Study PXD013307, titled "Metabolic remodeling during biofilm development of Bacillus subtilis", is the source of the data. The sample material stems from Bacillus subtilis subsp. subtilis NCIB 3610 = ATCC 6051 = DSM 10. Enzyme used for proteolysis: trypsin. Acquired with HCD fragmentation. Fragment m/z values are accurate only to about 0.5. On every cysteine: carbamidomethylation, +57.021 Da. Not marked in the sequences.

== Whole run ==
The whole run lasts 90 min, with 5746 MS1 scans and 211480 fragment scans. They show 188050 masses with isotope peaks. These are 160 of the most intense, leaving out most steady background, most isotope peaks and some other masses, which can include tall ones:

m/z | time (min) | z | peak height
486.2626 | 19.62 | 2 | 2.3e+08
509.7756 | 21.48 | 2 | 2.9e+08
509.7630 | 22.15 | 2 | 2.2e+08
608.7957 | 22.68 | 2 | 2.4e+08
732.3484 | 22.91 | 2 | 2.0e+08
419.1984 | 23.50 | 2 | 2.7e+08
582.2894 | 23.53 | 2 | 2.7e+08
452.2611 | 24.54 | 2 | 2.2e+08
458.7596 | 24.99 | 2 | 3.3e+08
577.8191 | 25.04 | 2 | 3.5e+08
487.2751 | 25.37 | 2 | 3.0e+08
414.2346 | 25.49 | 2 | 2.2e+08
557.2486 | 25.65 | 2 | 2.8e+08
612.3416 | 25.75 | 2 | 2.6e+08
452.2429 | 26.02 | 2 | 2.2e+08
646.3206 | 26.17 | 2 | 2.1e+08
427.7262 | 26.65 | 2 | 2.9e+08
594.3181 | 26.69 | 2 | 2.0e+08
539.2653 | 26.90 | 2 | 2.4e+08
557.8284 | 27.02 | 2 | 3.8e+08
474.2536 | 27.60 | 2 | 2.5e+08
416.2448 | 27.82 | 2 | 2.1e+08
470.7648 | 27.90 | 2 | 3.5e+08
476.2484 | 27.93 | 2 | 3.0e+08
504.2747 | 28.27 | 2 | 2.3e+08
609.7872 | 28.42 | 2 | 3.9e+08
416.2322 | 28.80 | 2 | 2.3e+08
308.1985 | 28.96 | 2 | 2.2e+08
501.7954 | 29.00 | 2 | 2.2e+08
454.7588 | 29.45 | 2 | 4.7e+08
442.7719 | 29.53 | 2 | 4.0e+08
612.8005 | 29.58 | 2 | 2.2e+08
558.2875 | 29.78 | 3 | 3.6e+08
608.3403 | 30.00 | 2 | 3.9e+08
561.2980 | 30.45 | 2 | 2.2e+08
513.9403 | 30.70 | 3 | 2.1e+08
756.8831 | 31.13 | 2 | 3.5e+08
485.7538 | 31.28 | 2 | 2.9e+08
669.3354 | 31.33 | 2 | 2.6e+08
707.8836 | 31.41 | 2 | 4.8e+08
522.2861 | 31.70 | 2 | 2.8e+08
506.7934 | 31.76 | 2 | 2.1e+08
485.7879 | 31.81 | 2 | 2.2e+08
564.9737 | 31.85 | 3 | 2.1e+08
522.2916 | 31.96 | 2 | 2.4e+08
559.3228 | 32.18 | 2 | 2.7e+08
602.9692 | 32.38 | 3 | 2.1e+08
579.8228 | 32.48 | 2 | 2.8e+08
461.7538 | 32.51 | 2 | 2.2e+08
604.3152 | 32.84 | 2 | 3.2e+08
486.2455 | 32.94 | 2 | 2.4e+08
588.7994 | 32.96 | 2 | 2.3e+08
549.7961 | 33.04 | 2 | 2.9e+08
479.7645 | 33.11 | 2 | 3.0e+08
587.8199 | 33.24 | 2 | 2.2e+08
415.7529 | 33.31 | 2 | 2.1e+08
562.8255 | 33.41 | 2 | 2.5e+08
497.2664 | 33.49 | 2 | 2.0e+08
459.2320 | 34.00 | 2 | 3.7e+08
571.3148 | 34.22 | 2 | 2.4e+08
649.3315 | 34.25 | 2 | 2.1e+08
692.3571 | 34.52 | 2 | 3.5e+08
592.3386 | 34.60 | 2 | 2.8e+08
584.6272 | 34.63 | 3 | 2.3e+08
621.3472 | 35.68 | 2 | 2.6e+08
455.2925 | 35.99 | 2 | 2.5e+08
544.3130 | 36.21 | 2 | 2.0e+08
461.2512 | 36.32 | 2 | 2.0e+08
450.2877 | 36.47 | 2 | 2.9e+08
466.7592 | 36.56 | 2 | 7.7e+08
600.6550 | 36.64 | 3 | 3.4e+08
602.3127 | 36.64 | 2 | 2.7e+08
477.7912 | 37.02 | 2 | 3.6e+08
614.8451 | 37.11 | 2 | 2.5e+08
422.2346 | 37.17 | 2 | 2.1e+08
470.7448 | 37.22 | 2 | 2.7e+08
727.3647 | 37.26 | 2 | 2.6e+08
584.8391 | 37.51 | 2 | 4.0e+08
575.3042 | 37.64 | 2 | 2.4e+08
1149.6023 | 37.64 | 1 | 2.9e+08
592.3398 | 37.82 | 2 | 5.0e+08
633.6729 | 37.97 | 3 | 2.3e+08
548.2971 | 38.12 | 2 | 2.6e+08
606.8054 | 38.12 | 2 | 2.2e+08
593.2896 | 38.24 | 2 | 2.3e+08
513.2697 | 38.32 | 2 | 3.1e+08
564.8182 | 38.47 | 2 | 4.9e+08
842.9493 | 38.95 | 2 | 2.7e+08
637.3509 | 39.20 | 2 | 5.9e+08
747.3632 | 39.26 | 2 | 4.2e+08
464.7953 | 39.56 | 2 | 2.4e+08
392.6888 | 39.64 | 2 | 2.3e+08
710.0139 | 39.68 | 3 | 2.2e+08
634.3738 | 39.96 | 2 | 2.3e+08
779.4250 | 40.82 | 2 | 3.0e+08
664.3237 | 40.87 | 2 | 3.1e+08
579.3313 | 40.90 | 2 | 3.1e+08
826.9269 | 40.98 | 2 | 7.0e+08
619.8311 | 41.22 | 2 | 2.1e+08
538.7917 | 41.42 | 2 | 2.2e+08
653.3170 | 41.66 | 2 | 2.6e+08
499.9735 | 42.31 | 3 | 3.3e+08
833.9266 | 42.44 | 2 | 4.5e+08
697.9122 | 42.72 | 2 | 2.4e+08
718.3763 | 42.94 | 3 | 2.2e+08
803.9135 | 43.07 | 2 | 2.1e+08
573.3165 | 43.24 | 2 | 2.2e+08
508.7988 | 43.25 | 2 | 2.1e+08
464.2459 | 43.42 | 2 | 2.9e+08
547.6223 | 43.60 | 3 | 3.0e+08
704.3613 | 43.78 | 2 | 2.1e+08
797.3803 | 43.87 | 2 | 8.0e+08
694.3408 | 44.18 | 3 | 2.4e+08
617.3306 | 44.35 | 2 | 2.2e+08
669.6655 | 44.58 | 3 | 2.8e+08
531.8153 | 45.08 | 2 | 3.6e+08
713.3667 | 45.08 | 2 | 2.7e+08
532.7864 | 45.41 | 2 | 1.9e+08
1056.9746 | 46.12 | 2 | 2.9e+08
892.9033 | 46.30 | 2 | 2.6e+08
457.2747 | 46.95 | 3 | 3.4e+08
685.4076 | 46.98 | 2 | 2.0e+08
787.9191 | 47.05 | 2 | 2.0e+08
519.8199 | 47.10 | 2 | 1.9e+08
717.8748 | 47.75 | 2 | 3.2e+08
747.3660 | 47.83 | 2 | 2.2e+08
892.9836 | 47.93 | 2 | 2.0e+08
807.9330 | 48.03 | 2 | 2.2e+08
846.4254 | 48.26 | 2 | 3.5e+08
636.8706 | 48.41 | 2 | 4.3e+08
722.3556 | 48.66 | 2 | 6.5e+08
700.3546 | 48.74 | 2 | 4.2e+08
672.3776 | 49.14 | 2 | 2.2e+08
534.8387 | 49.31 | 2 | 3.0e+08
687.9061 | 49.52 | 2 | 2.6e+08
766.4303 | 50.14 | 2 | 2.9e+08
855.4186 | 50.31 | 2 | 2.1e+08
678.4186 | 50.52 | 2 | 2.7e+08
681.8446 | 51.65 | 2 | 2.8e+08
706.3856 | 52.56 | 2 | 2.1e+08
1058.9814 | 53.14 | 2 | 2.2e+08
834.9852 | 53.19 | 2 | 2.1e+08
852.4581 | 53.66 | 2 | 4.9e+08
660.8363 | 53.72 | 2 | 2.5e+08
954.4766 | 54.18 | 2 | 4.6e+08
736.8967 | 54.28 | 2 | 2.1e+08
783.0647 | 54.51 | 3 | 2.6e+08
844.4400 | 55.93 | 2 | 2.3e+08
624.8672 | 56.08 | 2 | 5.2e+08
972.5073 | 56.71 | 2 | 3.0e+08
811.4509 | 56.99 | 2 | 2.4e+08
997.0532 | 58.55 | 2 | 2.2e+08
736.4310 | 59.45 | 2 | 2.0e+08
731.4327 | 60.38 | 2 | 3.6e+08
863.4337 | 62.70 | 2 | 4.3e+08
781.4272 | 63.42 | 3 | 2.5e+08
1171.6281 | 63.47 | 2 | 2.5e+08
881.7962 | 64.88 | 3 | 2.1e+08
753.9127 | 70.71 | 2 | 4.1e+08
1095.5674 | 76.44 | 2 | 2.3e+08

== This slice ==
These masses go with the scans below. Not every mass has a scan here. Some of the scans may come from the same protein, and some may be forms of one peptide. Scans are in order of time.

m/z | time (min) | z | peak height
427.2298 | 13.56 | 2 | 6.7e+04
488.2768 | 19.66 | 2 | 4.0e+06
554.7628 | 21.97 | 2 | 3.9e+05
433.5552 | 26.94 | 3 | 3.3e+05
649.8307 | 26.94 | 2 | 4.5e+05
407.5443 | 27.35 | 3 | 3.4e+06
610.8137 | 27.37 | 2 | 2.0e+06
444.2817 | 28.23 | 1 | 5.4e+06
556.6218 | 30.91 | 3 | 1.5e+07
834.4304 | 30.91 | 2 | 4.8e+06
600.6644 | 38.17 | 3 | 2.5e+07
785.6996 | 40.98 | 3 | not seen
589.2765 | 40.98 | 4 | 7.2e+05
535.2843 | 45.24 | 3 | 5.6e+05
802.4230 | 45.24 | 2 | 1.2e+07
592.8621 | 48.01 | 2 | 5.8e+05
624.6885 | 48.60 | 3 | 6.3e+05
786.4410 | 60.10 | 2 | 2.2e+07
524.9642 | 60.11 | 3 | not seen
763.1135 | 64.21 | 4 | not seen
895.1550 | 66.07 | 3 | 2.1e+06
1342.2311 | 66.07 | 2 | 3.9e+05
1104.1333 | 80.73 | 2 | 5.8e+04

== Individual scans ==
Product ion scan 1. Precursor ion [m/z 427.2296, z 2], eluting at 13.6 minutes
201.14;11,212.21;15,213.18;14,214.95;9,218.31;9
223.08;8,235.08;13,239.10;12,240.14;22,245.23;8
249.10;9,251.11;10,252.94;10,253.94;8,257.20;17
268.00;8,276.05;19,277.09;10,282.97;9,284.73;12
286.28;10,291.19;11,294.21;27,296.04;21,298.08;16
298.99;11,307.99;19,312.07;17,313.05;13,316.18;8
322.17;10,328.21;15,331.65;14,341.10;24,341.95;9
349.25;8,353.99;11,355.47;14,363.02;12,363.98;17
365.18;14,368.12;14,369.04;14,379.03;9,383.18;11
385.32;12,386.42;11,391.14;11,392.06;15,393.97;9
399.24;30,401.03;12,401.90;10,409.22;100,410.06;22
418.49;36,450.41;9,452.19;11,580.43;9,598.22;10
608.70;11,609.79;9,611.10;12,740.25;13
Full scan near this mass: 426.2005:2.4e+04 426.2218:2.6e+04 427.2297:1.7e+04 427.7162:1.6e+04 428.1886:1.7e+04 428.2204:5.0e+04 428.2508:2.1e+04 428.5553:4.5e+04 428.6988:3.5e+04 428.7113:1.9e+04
What it could be: no peptide assigned

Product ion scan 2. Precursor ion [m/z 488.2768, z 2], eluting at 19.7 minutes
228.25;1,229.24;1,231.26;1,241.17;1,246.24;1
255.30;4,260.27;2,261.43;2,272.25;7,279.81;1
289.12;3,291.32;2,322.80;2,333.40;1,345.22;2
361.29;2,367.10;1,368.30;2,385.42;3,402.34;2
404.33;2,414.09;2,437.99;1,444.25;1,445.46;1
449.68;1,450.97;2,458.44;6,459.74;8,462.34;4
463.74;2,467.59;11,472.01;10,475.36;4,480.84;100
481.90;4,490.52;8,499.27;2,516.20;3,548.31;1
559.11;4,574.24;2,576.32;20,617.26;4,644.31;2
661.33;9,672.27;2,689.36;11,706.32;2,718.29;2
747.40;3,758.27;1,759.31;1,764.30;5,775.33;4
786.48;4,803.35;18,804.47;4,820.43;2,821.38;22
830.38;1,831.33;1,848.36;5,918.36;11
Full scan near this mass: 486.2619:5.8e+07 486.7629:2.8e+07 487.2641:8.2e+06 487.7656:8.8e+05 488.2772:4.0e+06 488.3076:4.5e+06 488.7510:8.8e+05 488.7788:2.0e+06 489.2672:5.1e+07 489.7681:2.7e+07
What it could be: no confident match

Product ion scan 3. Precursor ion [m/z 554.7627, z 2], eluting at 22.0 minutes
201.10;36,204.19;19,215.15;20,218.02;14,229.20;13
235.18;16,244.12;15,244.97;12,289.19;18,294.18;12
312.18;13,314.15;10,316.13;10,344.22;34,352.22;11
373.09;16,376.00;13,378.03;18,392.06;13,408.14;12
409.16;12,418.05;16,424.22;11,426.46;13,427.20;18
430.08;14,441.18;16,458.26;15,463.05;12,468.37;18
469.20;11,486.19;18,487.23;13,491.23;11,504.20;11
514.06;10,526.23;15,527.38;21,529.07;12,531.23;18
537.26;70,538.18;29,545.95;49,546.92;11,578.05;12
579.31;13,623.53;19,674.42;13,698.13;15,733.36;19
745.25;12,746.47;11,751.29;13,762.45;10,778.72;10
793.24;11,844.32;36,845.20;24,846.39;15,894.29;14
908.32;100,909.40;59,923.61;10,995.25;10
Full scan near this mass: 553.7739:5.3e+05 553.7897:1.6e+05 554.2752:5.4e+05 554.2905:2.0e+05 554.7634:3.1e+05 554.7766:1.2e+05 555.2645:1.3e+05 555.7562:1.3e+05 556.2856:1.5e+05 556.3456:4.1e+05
What it could be:
* TVDDM(+15.99)IEAAK [99%]
Protein: Pyridoxine kinase (pdxK, P39610)
Identified fragments: b2 at 201.10, y2 at 218.02, y3 at 289.19, b3 at 316.13, y4 at 418.05, y9 2+ at 504.20, y5 at 531.23, parent-H2O 2+ at 545.95, b5 at 578.05, y7 at 793.24, y8 at 908.32, y8 iso1 at 909.40

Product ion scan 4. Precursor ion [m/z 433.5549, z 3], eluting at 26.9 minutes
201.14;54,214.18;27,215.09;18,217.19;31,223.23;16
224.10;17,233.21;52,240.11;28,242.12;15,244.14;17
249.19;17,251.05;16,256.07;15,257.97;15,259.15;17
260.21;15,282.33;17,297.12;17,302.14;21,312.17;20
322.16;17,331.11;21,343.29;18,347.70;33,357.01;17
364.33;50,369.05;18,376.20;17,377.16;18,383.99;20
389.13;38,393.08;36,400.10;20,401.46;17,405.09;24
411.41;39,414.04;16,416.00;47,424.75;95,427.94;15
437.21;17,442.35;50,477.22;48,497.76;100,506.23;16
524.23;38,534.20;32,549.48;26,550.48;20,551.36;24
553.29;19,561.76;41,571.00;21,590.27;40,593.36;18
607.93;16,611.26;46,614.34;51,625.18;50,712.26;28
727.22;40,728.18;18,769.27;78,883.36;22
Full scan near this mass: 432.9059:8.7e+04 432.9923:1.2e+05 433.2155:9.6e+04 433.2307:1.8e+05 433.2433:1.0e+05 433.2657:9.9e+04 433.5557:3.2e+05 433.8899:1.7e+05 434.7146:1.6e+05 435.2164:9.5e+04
What it could be:
* ASEQGVHLGCLK [99%]
Protein: Probable molybdopterin-guanine dinucleotide biosynthesis adapter protein (mobB, O31704)
Identified fragments: y2-H2O at 242.12, y6 2+ at 364.33, b4 at 416.00, y8 2+ at 442.35, y4 at 477.22, y9 2+ at 506.23, y10 2+ at 571.00, y5 at 590.27, y11 2+ at 614.34, y6 at 727.22, y6 iso1 at 728.18, y8 at 883.36

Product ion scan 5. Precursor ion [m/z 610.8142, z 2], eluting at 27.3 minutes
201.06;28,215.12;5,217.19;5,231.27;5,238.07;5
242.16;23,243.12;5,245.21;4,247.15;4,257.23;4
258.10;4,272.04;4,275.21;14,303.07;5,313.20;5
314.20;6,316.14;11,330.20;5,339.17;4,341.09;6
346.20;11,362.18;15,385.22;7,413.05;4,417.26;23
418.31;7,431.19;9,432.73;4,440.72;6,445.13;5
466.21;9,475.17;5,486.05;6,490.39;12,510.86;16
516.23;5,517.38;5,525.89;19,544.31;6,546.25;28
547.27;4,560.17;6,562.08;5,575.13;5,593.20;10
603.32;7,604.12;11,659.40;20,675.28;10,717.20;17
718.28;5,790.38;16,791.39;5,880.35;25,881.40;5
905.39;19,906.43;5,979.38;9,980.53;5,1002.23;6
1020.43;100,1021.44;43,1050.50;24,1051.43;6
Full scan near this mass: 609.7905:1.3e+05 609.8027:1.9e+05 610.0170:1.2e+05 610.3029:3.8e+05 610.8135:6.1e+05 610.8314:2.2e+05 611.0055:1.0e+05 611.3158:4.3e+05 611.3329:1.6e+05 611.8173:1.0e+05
Compared with scan 3, the neutral mass is about 112.10 Da heavier. Recurring here: scan 3's b2 and b3. Shifted by that mass: that scan's y7 to 905.39 (y8 here), y8 to 1020.43 (y9 here).
What it could be:
* TVDDMIEAAKK [99%]
Protein: Pyridoxine kinase (pdxK, P39610)
Identified fragments: b2 at 201.06, y2-H2O at 257.23, y2-NH3 at 258.10, y2 at 275.21, b3 at 316.14, y6 2+ at 330.20, y3 at 346.20, b4-H2O at 413.05, y4 at 417.26, y4 iso1 at 418.31, b4 at 431.19, y9 2+ at 510.86, y5 at 546.25, y5 iso1 at 547.27, b5 at 562.08, y6 at 659.40, b6 at 675.28, y7 at 790.38, y7 iso1 at 791.39, y8 at 905.39, y8 iso1 at 906.43, y9 at 1020.43, y9 iso1 at 1021.44

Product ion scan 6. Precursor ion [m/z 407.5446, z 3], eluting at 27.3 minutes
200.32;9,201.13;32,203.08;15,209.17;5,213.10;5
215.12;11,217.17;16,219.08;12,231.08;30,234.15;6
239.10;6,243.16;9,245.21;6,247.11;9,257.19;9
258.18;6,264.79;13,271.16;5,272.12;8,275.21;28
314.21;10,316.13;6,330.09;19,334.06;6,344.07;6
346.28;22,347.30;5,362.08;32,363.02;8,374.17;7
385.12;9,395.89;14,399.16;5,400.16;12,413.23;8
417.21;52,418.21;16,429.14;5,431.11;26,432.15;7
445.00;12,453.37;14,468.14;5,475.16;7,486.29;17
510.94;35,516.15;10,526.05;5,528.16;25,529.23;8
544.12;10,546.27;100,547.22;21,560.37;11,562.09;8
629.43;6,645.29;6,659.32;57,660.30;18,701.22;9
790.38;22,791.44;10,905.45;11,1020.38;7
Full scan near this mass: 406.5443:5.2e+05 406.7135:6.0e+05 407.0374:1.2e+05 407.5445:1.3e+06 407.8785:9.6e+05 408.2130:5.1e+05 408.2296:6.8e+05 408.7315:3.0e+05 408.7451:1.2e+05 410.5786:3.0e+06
Same neutral mass as scan 5, in a different charge state and at about the same time. Shared peaks include scan 5's y4, y5, y6, y6 2+, y7, y8, y9 and y9 2+.
What it could be:
* TVDDMIEAAKK [99%]
Protein: Pyridoxine kinase (pdxK, P39610)
Identified fragments: b2 at 201.13, y4 2+ at 209.17, y2-H2O at 257.19, y2 at 275.21, b3 at 316.13, y6 2+ at 330.09, y3 at 346.28, y7 2+ at 395.89, y4-H2O at 399.16, y4-NH3 at 400.16, y4 at 417.21, y4 iso1 at 418.21, b8-H2O 2+ at 429.14, b4 at 431.11, b4 iso1 at 432.15, y8 2+ at 453.37, y9 2+ at 510.94, b5-H2O at 544.12, y5 at 546.27, y5 iso1 at 547.22, y10 2+ at 560.37, b5 at 562.09, y6 at 659.32, y6 iso1 at 660.30, y7 at 790.38, y7 iso1 at 791.44, y8 at 905.45, y9 at 1020.38

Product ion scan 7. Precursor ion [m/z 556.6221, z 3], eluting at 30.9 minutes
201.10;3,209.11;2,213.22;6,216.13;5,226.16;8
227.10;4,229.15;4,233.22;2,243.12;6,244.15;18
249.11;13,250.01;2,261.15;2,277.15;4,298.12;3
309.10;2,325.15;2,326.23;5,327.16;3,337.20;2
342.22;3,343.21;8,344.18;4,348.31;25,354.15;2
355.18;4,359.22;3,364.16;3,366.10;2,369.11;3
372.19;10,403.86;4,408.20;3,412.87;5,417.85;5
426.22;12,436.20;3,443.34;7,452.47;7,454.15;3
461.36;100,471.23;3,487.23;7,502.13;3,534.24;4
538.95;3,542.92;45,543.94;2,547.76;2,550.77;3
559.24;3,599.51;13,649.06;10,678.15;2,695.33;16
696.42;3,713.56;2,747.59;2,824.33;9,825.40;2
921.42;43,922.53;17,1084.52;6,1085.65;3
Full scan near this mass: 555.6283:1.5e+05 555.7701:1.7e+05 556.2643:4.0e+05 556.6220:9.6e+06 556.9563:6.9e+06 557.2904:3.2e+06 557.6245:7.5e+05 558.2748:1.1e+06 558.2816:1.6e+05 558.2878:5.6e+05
What it could be:
* GANEVLYPEHAQALR [99%]
Protein: Pyridoxine kinase (pdxK, P39610)
Identified fragments: b3 at 243.12, y4 2+ at 244.15, y6 2+ at 348.31, b4-H2O at 354.15, y3 at 359.22, b4 at 372.19, b5-NH3 at 454.15, y8 2+ at 461.36, b5 at 471.23, y4 at 487.23, y9 2+ at 542.92, y10 2+ at 599.51, y11 2+ at 649.06, y6 at 695.33, y6 iso1 at 696.42, y7 at 824.33, y7 iso1 at 825.40, y8 at 921.42, y8 iso1 at 922.53, y9 at 1084.52, y9 iso1 at 1085.65

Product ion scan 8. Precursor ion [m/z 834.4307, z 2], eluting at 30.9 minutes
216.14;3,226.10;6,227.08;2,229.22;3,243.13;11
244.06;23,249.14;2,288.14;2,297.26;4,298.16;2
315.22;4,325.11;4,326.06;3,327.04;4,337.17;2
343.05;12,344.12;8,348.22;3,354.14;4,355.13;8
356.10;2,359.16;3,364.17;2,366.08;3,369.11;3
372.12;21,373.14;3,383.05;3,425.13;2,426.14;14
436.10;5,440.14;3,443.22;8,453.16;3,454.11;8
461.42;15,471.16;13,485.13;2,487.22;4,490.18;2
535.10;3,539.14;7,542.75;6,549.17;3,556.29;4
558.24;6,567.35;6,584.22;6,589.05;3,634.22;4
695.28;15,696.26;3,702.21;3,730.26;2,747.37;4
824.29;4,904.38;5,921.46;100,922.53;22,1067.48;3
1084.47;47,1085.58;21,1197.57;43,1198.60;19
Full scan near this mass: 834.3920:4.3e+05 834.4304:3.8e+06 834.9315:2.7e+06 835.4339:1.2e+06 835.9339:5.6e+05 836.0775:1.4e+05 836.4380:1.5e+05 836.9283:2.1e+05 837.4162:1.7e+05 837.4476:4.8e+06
The same neutral mass as scan 7, at another charge and at about the same time. Shared peaks include that scan's y3, y4, y6, y7, y8, y8 2+, y9 and y9 2+.
What it could be:
* GANEVLYPEHAQALR [99%]
Protein: Pyridoxine kinase (pdxK, P39610)
Identified fragments: b3-NH3 at 226.10, b3 at 243.13, y2 at 288.14, b4-H2O at 354.14, b4-NH3 at 355.13, b4-NH3 iso1 at 356.10, y3 at 359.16, b4 at 372.12, b4 iso1 at 373.14, a5 at 443.22, b5-H2O at 453.16, b5-NH3 at 454.11, y8 2+ at 461.42, b5 at 471.16, y4 at 487.22, y9 2+ at 542.75, a6 at 556.29, y5 at 558.24, b6-NH3 at 567.35, b6 at 584.22, y6 at 695.28, y6 iso1 at 696.26, b7-NH3 at 730.26, b7 at 747.37, y7 at 824.29, y8-NH3 at 904.38, y8 at 921.46, y8 iso1 at 922.53, y9-NH3 at 1067.48, y9 at 1084.47, y9 iso1 at 1085.58, y10 at 1197.57, y10 iso1 at 1198.60

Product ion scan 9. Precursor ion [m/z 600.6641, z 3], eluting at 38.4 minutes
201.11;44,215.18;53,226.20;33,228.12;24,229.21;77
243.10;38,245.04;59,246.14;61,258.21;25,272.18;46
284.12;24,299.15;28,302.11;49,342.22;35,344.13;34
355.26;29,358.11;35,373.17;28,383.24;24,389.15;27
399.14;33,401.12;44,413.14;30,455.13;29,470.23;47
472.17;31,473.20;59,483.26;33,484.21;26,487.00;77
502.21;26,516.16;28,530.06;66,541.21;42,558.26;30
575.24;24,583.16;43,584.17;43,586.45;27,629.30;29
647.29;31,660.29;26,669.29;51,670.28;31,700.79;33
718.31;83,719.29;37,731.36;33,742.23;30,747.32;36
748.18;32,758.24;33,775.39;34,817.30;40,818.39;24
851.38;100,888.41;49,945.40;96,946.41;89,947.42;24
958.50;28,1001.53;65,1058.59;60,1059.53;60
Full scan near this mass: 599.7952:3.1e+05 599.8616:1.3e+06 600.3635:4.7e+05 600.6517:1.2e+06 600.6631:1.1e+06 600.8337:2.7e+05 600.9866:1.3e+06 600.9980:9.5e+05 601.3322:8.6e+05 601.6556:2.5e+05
What it could be: no reliable match

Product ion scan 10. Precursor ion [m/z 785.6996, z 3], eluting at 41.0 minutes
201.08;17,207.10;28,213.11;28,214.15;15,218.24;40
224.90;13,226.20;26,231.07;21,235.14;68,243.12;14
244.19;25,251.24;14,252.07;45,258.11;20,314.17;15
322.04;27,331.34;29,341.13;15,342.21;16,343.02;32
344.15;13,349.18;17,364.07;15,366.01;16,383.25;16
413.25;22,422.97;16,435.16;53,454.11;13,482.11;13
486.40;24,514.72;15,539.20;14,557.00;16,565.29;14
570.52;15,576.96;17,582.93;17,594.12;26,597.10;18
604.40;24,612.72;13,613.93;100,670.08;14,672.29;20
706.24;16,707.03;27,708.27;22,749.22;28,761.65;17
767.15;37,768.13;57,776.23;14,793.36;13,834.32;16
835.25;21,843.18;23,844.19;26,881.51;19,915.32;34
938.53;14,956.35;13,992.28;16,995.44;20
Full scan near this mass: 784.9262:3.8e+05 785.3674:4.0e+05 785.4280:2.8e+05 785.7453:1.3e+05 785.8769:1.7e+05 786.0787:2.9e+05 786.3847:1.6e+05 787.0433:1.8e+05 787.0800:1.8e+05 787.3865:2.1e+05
What it could be:
* NHNIDLFFEDHHGNAMMIAK picked at isotope +1 [99%]
Protein: Putative nucleotidase YqfW (yqfW, P54480)
Identified fragments: y2-NH3 at 201.08, y2 at 218.24, b2 at 252.07, y3-NH3 at 314.17, y3 at 331.34, b3 at 366.01, b5 at 594.12, y11 2+ at 612.72, y8 at 835.25

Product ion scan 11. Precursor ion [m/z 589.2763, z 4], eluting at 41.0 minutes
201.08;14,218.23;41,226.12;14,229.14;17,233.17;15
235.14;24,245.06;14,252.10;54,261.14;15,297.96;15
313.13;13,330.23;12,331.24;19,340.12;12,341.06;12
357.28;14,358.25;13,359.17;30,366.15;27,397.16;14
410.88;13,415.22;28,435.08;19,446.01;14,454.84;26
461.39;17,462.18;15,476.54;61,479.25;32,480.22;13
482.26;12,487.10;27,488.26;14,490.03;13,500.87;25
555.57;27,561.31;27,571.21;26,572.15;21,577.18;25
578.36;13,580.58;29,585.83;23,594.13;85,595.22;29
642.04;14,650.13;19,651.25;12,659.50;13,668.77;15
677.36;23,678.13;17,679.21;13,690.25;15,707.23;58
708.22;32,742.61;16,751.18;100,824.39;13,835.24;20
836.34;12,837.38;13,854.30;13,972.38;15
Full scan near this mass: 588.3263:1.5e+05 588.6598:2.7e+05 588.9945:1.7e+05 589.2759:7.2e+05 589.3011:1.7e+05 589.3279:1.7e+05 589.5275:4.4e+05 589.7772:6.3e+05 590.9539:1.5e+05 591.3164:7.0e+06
What it could be:
* NHNIDLFFEDHHGNAMMIAK [99%]
Protein: Putative nucleotidase YqfW (yqfW, P54480)
Identified fragments: y2-NH3 at 201.08, y2 at 218.23, b2 at 252.10, y3 at 331.24, b3 at 366.15, b4 at 479.25, b4 iso1 at 480.22, y10 2+ at 555.57, b5-NH3 at 577.18, b5 at 594.13, b5 iso1 at 595.22, y12 2+ at 677.36, b6 at 707.23, b6 iso1 at 708.22, y13 2+ at 751.18, y14 2+ at 824.39, y8 at 835.24, y8 iso1 at 836.34, b7 at 854.30, y9 at 972.38

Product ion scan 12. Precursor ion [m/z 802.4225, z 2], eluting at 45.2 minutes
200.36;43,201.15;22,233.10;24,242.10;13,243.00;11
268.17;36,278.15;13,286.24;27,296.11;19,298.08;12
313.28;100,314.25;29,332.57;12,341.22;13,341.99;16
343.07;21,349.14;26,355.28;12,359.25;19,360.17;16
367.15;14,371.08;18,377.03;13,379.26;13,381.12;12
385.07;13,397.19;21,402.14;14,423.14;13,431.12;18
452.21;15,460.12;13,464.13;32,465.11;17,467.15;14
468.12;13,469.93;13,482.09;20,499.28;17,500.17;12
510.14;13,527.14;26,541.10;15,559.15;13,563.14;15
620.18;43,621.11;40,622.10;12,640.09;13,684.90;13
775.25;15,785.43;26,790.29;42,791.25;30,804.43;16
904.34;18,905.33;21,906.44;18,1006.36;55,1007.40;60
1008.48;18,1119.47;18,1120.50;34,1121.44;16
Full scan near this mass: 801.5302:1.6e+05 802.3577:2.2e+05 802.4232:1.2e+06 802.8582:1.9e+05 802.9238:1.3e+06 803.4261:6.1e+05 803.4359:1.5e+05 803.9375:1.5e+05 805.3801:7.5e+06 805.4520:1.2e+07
What it could be:
* AQLATITDGIGVDAMK [99%]
Protein: Pyridoxine kinase (pdxK, P39610)
Identified fragments: y2 at 278.15, b3-NH3 at 296.11, b3 at 313.28, y3 at 349.14, b4-NH3 at 367.15, y4 at 464.13, b5-H2O at 467.15, y5 at 563.14, y6 at 620.18, y8 at 790.29, y9 at 905.33, y10 at 1006.36, y11 at 1119.47

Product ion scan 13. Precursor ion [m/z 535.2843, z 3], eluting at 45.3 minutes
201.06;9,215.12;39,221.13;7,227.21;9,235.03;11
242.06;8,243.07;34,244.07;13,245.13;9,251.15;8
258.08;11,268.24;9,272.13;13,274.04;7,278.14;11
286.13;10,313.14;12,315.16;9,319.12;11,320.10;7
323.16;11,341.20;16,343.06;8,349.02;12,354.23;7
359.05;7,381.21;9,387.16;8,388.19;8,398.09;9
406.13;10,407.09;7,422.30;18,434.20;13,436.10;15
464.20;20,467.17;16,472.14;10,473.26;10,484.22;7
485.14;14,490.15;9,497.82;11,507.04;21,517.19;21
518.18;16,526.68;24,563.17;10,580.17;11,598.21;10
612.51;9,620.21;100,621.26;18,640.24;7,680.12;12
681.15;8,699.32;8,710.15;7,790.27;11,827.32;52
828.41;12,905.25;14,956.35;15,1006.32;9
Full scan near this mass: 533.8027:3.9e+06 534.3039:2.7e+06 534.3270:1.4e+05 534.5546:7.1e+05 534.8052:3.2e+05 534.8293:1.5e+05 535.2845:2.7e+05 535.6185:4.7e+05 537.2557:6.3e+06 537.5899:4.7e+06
The same neutral mass as scan 12, in a different charge state and at about the same time. The peaks in common include scan 12's y2, y3, y4, y5, y6, y8, y9 and y10.
What it could be:
* AQLATITDGIGVDAMK [99%]
Protein: Pyridoxine kinase (pdxK, P39610)
Identified fragments: b5 2+ at 243.07, y2 at 278.14, b3 at 313.14, y3 at 349.02, b9 2+ at 436.10, y4 at 464.20, b5-H2O at 467.17, b5 at 485.14, y5 at 563.17, b6-H2O at 580.17, b6 at 598.21, y6 at 620.21, y6 iso1 at 621.26, b7 at 699.32, y8 at 790.27, y9 at 905.25, y10 at 1006.32

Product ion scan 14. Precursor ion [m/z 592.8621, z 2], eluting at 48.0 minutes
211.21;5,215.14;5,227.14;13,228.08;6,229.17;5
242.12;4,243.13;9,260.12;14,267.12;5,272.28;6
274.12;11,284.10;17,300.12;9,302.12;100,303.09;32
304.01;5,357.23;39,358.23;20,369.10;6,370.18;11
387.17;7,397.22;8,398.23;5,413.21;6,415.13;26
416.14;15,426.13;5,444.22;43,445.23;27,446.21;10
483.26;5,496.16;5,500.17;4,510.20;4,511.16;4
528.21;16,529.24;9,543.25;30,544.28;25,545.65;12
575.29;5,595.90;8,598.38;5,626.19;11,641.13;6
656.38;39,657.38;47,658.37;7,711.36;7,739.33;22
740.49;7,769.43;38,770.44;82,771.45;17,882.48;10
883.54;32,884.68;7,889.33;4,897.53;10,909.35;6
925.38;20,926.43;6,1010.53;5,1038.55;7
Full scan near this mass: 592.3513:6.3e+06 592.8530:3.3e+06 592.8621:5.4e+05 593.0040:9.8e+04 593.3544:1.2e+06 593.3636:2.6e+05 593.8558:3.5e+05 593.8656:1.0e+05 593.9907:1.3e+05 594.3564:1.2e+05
What it could be:
* EERQLILKR [98%]
Protein: MATE family efflux transporter (J5227_04325, A0A8I2B7U5)
Identified fragments: a3 at 387.17, b3-H2O at 397.22, b3 at 415.13, y8 2+ at 528.21, b4 at 543.25, b5 at 656.38, b6 at 769.43, y6 at 770.44, y6 iso1 at 771.45, b7 at 882.48, b8 at 1010.53, y8-NH3 at 1038.55

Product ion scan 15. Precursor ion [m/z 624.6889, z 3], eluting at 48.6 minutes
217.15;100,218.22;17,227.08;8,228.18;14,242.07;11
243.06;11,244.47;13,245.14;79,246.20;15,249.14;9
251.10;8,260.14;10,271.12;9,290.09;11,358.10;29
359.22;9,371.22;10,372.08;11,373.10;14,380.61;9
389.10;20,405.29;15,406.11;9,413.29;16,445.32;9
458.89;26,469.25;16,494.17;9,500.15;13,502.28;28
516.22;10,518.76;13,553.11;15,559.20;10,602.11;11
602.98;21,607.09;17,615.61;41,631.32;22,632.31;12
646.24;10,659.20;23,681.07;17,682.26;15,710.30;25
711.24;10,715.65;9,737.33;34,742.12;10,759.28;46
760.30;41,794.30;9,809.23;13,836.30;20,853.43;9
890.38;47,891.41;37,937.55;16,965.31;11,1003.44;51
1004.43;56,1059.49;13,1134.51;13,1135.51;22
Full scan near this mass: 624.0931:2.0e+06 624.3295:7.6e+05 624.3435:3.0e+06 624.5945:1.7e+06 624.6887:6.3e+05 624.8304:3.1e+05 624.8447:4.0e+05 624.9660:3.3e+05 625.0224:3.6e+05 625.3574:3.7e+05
What it could be:
* VRPFPIVQVVGFQNSGK [99%]
Protein: Probable molybdopterin-guanine dinucleotide biosynthesis adapter protein (mobB, O31704)
Identified fragments: y4 or b7 2+ at 405.29, b8 2+ at 469.25, b4 at 500.15, b9 2+ at 518.76, b6 at 710.30, b6 iso1 at 711.24, y7 at 737.33, y15 2+ or b7 at 809.23, y8 at 836.30, b8 at 937.55, b10 at 1135.51

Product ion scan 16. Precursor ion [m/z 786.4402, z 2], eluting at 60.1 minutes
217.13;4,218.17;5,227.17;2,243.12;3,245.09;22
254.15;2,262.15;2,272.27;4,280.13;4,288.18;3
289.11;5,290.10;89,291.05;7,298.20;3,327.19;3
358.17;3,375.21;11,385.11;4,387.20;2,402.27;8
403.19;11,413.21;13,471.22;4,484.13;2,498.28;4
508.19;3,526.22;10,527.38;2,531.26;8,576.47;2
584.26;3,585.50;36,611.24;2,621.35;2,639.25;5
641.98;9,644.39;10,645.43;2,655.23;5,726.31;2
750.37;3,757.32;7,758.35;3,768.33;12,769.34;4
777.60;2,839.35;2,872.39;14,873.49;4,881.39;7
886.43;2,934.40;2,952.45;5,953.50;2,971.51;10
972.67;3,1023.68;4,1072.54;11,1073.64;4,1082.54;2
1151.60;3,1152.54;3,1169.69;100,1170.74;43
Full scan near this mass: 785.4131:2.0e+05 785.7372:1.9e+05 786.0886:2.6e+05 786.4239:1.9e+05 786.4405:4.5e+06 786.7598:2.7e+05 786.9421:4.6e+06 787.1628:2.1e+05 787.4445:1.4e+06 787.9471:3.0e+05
What it could be:
* TGMLPTVDIIELAAK [99%]
Protein: Pyridoxine kinase (pdxK, P39610)
Identified fragments: y2 at 218.17, a3 at 262.15, y3 at 289.11, b3 at 290.10, a4 at 375.21, y4 at 402.27, b4 at 403.19, y5 at 531.26, y11 2+ at 585.50, y12 2+ at 641.98, y6 at 644.39, y6 iso1 at 645.43, y8 at 872.39, y8 iso1 at 873.49, y9 at 971.51, y9 iso1 at 972.67, y10 at 1072.54, y10 iso1 at 1073.64, y11-H2O at 1151.60, y11 at 1169.69, y11 iso1 at 1170.74

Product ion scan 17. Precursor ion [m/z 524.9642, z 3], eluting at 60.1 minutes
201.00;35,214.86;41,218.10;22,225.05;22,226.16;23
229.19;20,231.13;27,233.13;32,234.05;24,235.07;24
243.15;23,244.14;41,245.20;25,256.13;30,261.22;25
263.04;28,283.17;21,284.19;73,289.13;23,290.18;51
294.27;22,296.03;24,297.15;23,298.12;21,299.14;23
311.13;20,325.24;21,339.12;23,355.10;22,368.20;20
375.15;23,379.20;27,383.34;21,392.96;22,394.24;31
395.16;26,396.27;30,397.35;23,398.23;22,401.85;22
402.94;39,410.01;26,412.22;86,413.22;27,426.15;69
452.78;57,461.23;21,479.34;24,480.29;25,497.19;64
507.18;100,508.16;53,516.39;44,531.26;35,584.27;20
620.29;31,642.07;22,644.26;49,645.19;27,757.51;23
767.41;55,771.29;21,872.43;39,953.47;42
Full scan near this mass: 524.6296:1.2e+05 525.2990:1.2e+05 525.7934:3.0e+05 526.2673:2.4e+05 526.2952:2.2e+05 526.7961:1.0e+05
What it could be:
* TGMLPTVDIIELAAK picked at isotope +1 [99%]
Protein: Pyridoxine kinase (pdxK, P39610)
Identified fragments: y2 at 218.10, y3 at 289.13, b3 at 290.18, y7 2+ at 379.20, b4 at 402.94, y5 at 531.26, y12 2+ at 642.07, y6 at 644.26, y6 iso1 at 645.19, y7 at 757.51, y8 at 872.43

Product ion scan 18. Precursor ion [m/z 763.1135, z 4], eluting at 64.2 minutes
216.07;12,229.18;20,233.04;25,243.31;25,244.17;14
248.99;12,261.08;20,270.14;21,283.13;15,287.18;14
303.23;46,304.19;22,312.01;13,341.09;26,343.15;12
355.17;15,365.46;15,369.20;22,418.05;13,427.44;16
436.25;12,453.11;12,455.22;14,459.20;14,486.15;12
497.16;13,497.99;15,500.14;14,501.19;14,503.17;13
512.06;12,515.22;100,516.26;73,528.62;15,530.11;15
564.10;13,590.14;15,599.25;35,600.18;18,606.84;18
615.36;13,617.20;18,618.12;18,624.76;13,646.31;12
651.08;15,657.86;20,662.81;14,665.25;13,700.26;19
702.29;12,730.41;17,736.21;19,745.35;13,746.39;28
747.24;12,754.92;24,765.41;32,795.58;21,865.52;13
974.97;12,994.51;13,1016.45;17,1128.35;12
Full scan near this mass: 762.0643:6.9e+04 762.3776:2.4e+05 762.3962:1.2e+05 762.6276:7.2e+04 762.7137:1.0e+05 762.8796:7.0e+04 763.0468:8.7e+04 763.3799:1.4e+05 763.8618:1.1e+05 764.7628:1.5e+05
What it could be: unknown

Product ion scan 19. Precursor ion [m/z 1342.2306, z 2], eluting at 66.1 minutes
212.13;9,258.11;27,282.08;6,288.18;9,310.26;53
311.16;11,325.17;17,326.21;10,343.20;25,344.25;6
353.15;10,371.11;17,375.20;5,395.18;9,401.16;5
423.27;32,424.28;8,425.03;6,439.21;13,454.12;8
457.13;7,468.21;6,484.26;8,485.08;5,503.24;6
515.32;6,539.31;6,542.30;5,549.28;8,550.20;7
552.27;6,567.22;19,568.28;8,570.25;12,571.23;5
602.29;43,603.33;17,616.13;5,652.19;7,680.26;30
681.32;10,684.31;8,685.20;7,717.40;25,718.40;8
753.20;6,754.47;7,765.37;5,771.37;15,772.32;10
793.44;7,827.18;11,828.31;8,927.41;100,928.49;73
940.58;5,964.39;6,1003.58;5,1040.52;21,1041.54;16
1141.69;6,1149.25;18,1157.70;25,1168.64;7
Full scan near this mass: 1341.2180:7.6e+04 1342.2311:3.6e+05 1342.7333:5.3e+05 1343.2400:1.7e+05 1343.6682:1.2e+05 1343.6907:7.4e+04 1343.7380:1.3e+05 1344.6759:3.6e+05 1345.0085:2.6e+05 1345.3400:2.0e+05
What it could be:
* EAGIPVILFNSPYNQLPIDSNIIR [99%]
Protein: Putative nucleotidase YqfW (yqfW, P54480)
Identified fragments: b3 at 258.11, y2 at 288.18, a4 at 343.20, b4-H2O at 353.15, b4 at 371.11, y3 at 401.16, b5 at 468.21, y4 at 515.32, a6 at 539.31, b6-H2O at 549.28, b6 at 567.22, b6 iso1 at 568.28, y5 at 602.29, y5 iso1 at 603.33, b7 at 680.26, b7 iso1 at 681.32, y6 at 717.40, y6 iso1 at 718.40, a8 at 765.37, b8 at 793.44, y8 at 927.41, y8 iso1 at 928.49, b9 at 940.58, y9 at 1040.52, y9 iso1 at 1041.54, b11 at 1141.69, y10 at 1168.64

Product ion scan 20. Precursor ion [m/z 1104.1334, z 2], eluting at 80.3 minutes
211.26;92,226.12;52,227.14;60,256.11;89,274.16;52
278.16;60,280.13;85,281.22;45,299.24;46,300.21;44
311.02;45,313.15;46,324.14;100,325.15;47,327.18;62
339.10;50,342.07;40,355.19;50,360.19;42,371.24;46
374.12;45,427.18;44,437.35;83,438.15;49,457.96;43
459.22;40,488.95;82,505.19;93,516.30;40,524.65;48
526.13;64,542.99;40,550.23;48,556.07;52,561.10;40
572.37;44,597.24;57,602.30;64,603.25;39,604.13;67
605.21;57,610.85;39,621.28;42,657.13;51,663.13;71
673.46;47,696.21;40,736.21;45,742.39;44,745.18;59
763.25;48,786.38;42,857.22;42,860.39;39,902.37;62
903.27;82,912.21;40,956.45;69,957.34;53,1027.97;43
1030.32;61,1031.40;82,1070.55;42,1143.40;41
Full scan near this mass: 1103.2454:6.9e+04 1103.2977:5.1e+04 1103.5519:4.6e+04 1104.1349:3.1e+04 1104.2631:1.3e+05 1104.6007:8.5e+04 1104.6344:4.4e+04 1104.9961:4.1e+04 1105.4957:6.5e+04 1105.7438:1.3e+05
What it could be:
* PLLLIAEDVEGEALATLVVNK [90%]
Protein: Chaperonin GroEL (groEL, P28598)
Identified fragments: b2 at 211.26, b3 at 324.14, y3 at 360.19, b4 at 437.35, y4 at 459.22, b5 at 550.23, y5 at 572.37, b6 at 621.28, y6 at 673.46

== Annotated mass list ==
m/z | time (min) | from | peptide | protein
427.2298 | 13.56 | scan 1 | unknown | -
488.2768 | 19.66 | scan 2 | unknown | -
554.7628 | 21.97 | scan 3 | TVDDM(+15.99)IEAAK | pdxK
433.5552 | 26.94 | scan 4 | ASEQGVHLGCLK | mobB
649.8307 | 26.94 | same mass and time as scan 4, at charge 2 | ASEQGVHLGCLK | mobB
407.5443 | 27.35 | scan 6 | TVDDMIEAAKK | pdxK
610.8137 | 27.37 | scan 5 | TVDDMIEAAKK | pdxK
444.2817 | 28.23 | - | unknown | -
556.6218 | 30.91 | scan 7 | GANEVLYPEHAQALR | pdxK
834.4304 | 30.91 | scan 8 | GANEVLYPEHAQALR | pdxK
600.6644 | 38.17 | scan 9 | unknown | -
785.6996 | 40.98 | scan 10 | NHNIDLFFEDHHGNAMMIAK picked at isotope +1 | yqfW
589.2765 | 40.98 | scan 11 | NHNIDLFFEDHHGNAMMIAK | yqfW
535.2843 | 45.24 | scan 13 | AQLATITDGIGVDAMK | pdxK
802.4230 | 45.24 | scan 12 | AQLATITDGIGVDAMK | pdxK
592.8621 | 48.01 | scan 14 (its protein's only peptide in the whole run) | EERQLILKR | MATE family efflux transporter (A0A8I2B7U5) (rests on one peptide)
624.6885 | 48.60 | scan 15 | VRPFPIVQVVGFQNSGK | mobB
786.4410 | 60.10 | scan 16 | TGMLPTVDIIELAAK | pdxK
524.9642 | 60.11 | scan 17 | TGMLPTVDIIELAAK picked at isotope +1 | pdxK
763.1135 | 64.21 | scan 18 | unknown | -
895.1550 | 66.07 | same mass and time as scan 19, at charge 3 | EAGIPVILFNSPYNQLPIDSNIIR | yqfW
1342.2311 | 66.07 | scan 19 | EAGIPVILFNSPYNQLPIDSNIIR | yqfW
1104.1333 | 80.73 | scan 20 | PLLLIAEDVEGEALATLVVNK | groEL

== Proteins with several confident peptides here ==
- Scans 3, 5, 6, 7, 8, 12, 13, 16 and 17: 5 peptides of Pyridoxine kinase (pdxK, P39610). These scans cover residues 64-94, 114-128 and 156-166 of its 271 residues.
- Scans 4 and 15: 2 peptides of Probable molybdopterin-guanine dinucleotide biosynthesis adapter protein (mobB, O31704). These scans cover residues 4-20 and 31-42 of its 173 residues.
- Scans 10, 11 and 19: 2 peptides of Putative nucleotidase YqfW (yqfW, P54480). These scans cover residues 127-170 of its 193 residues.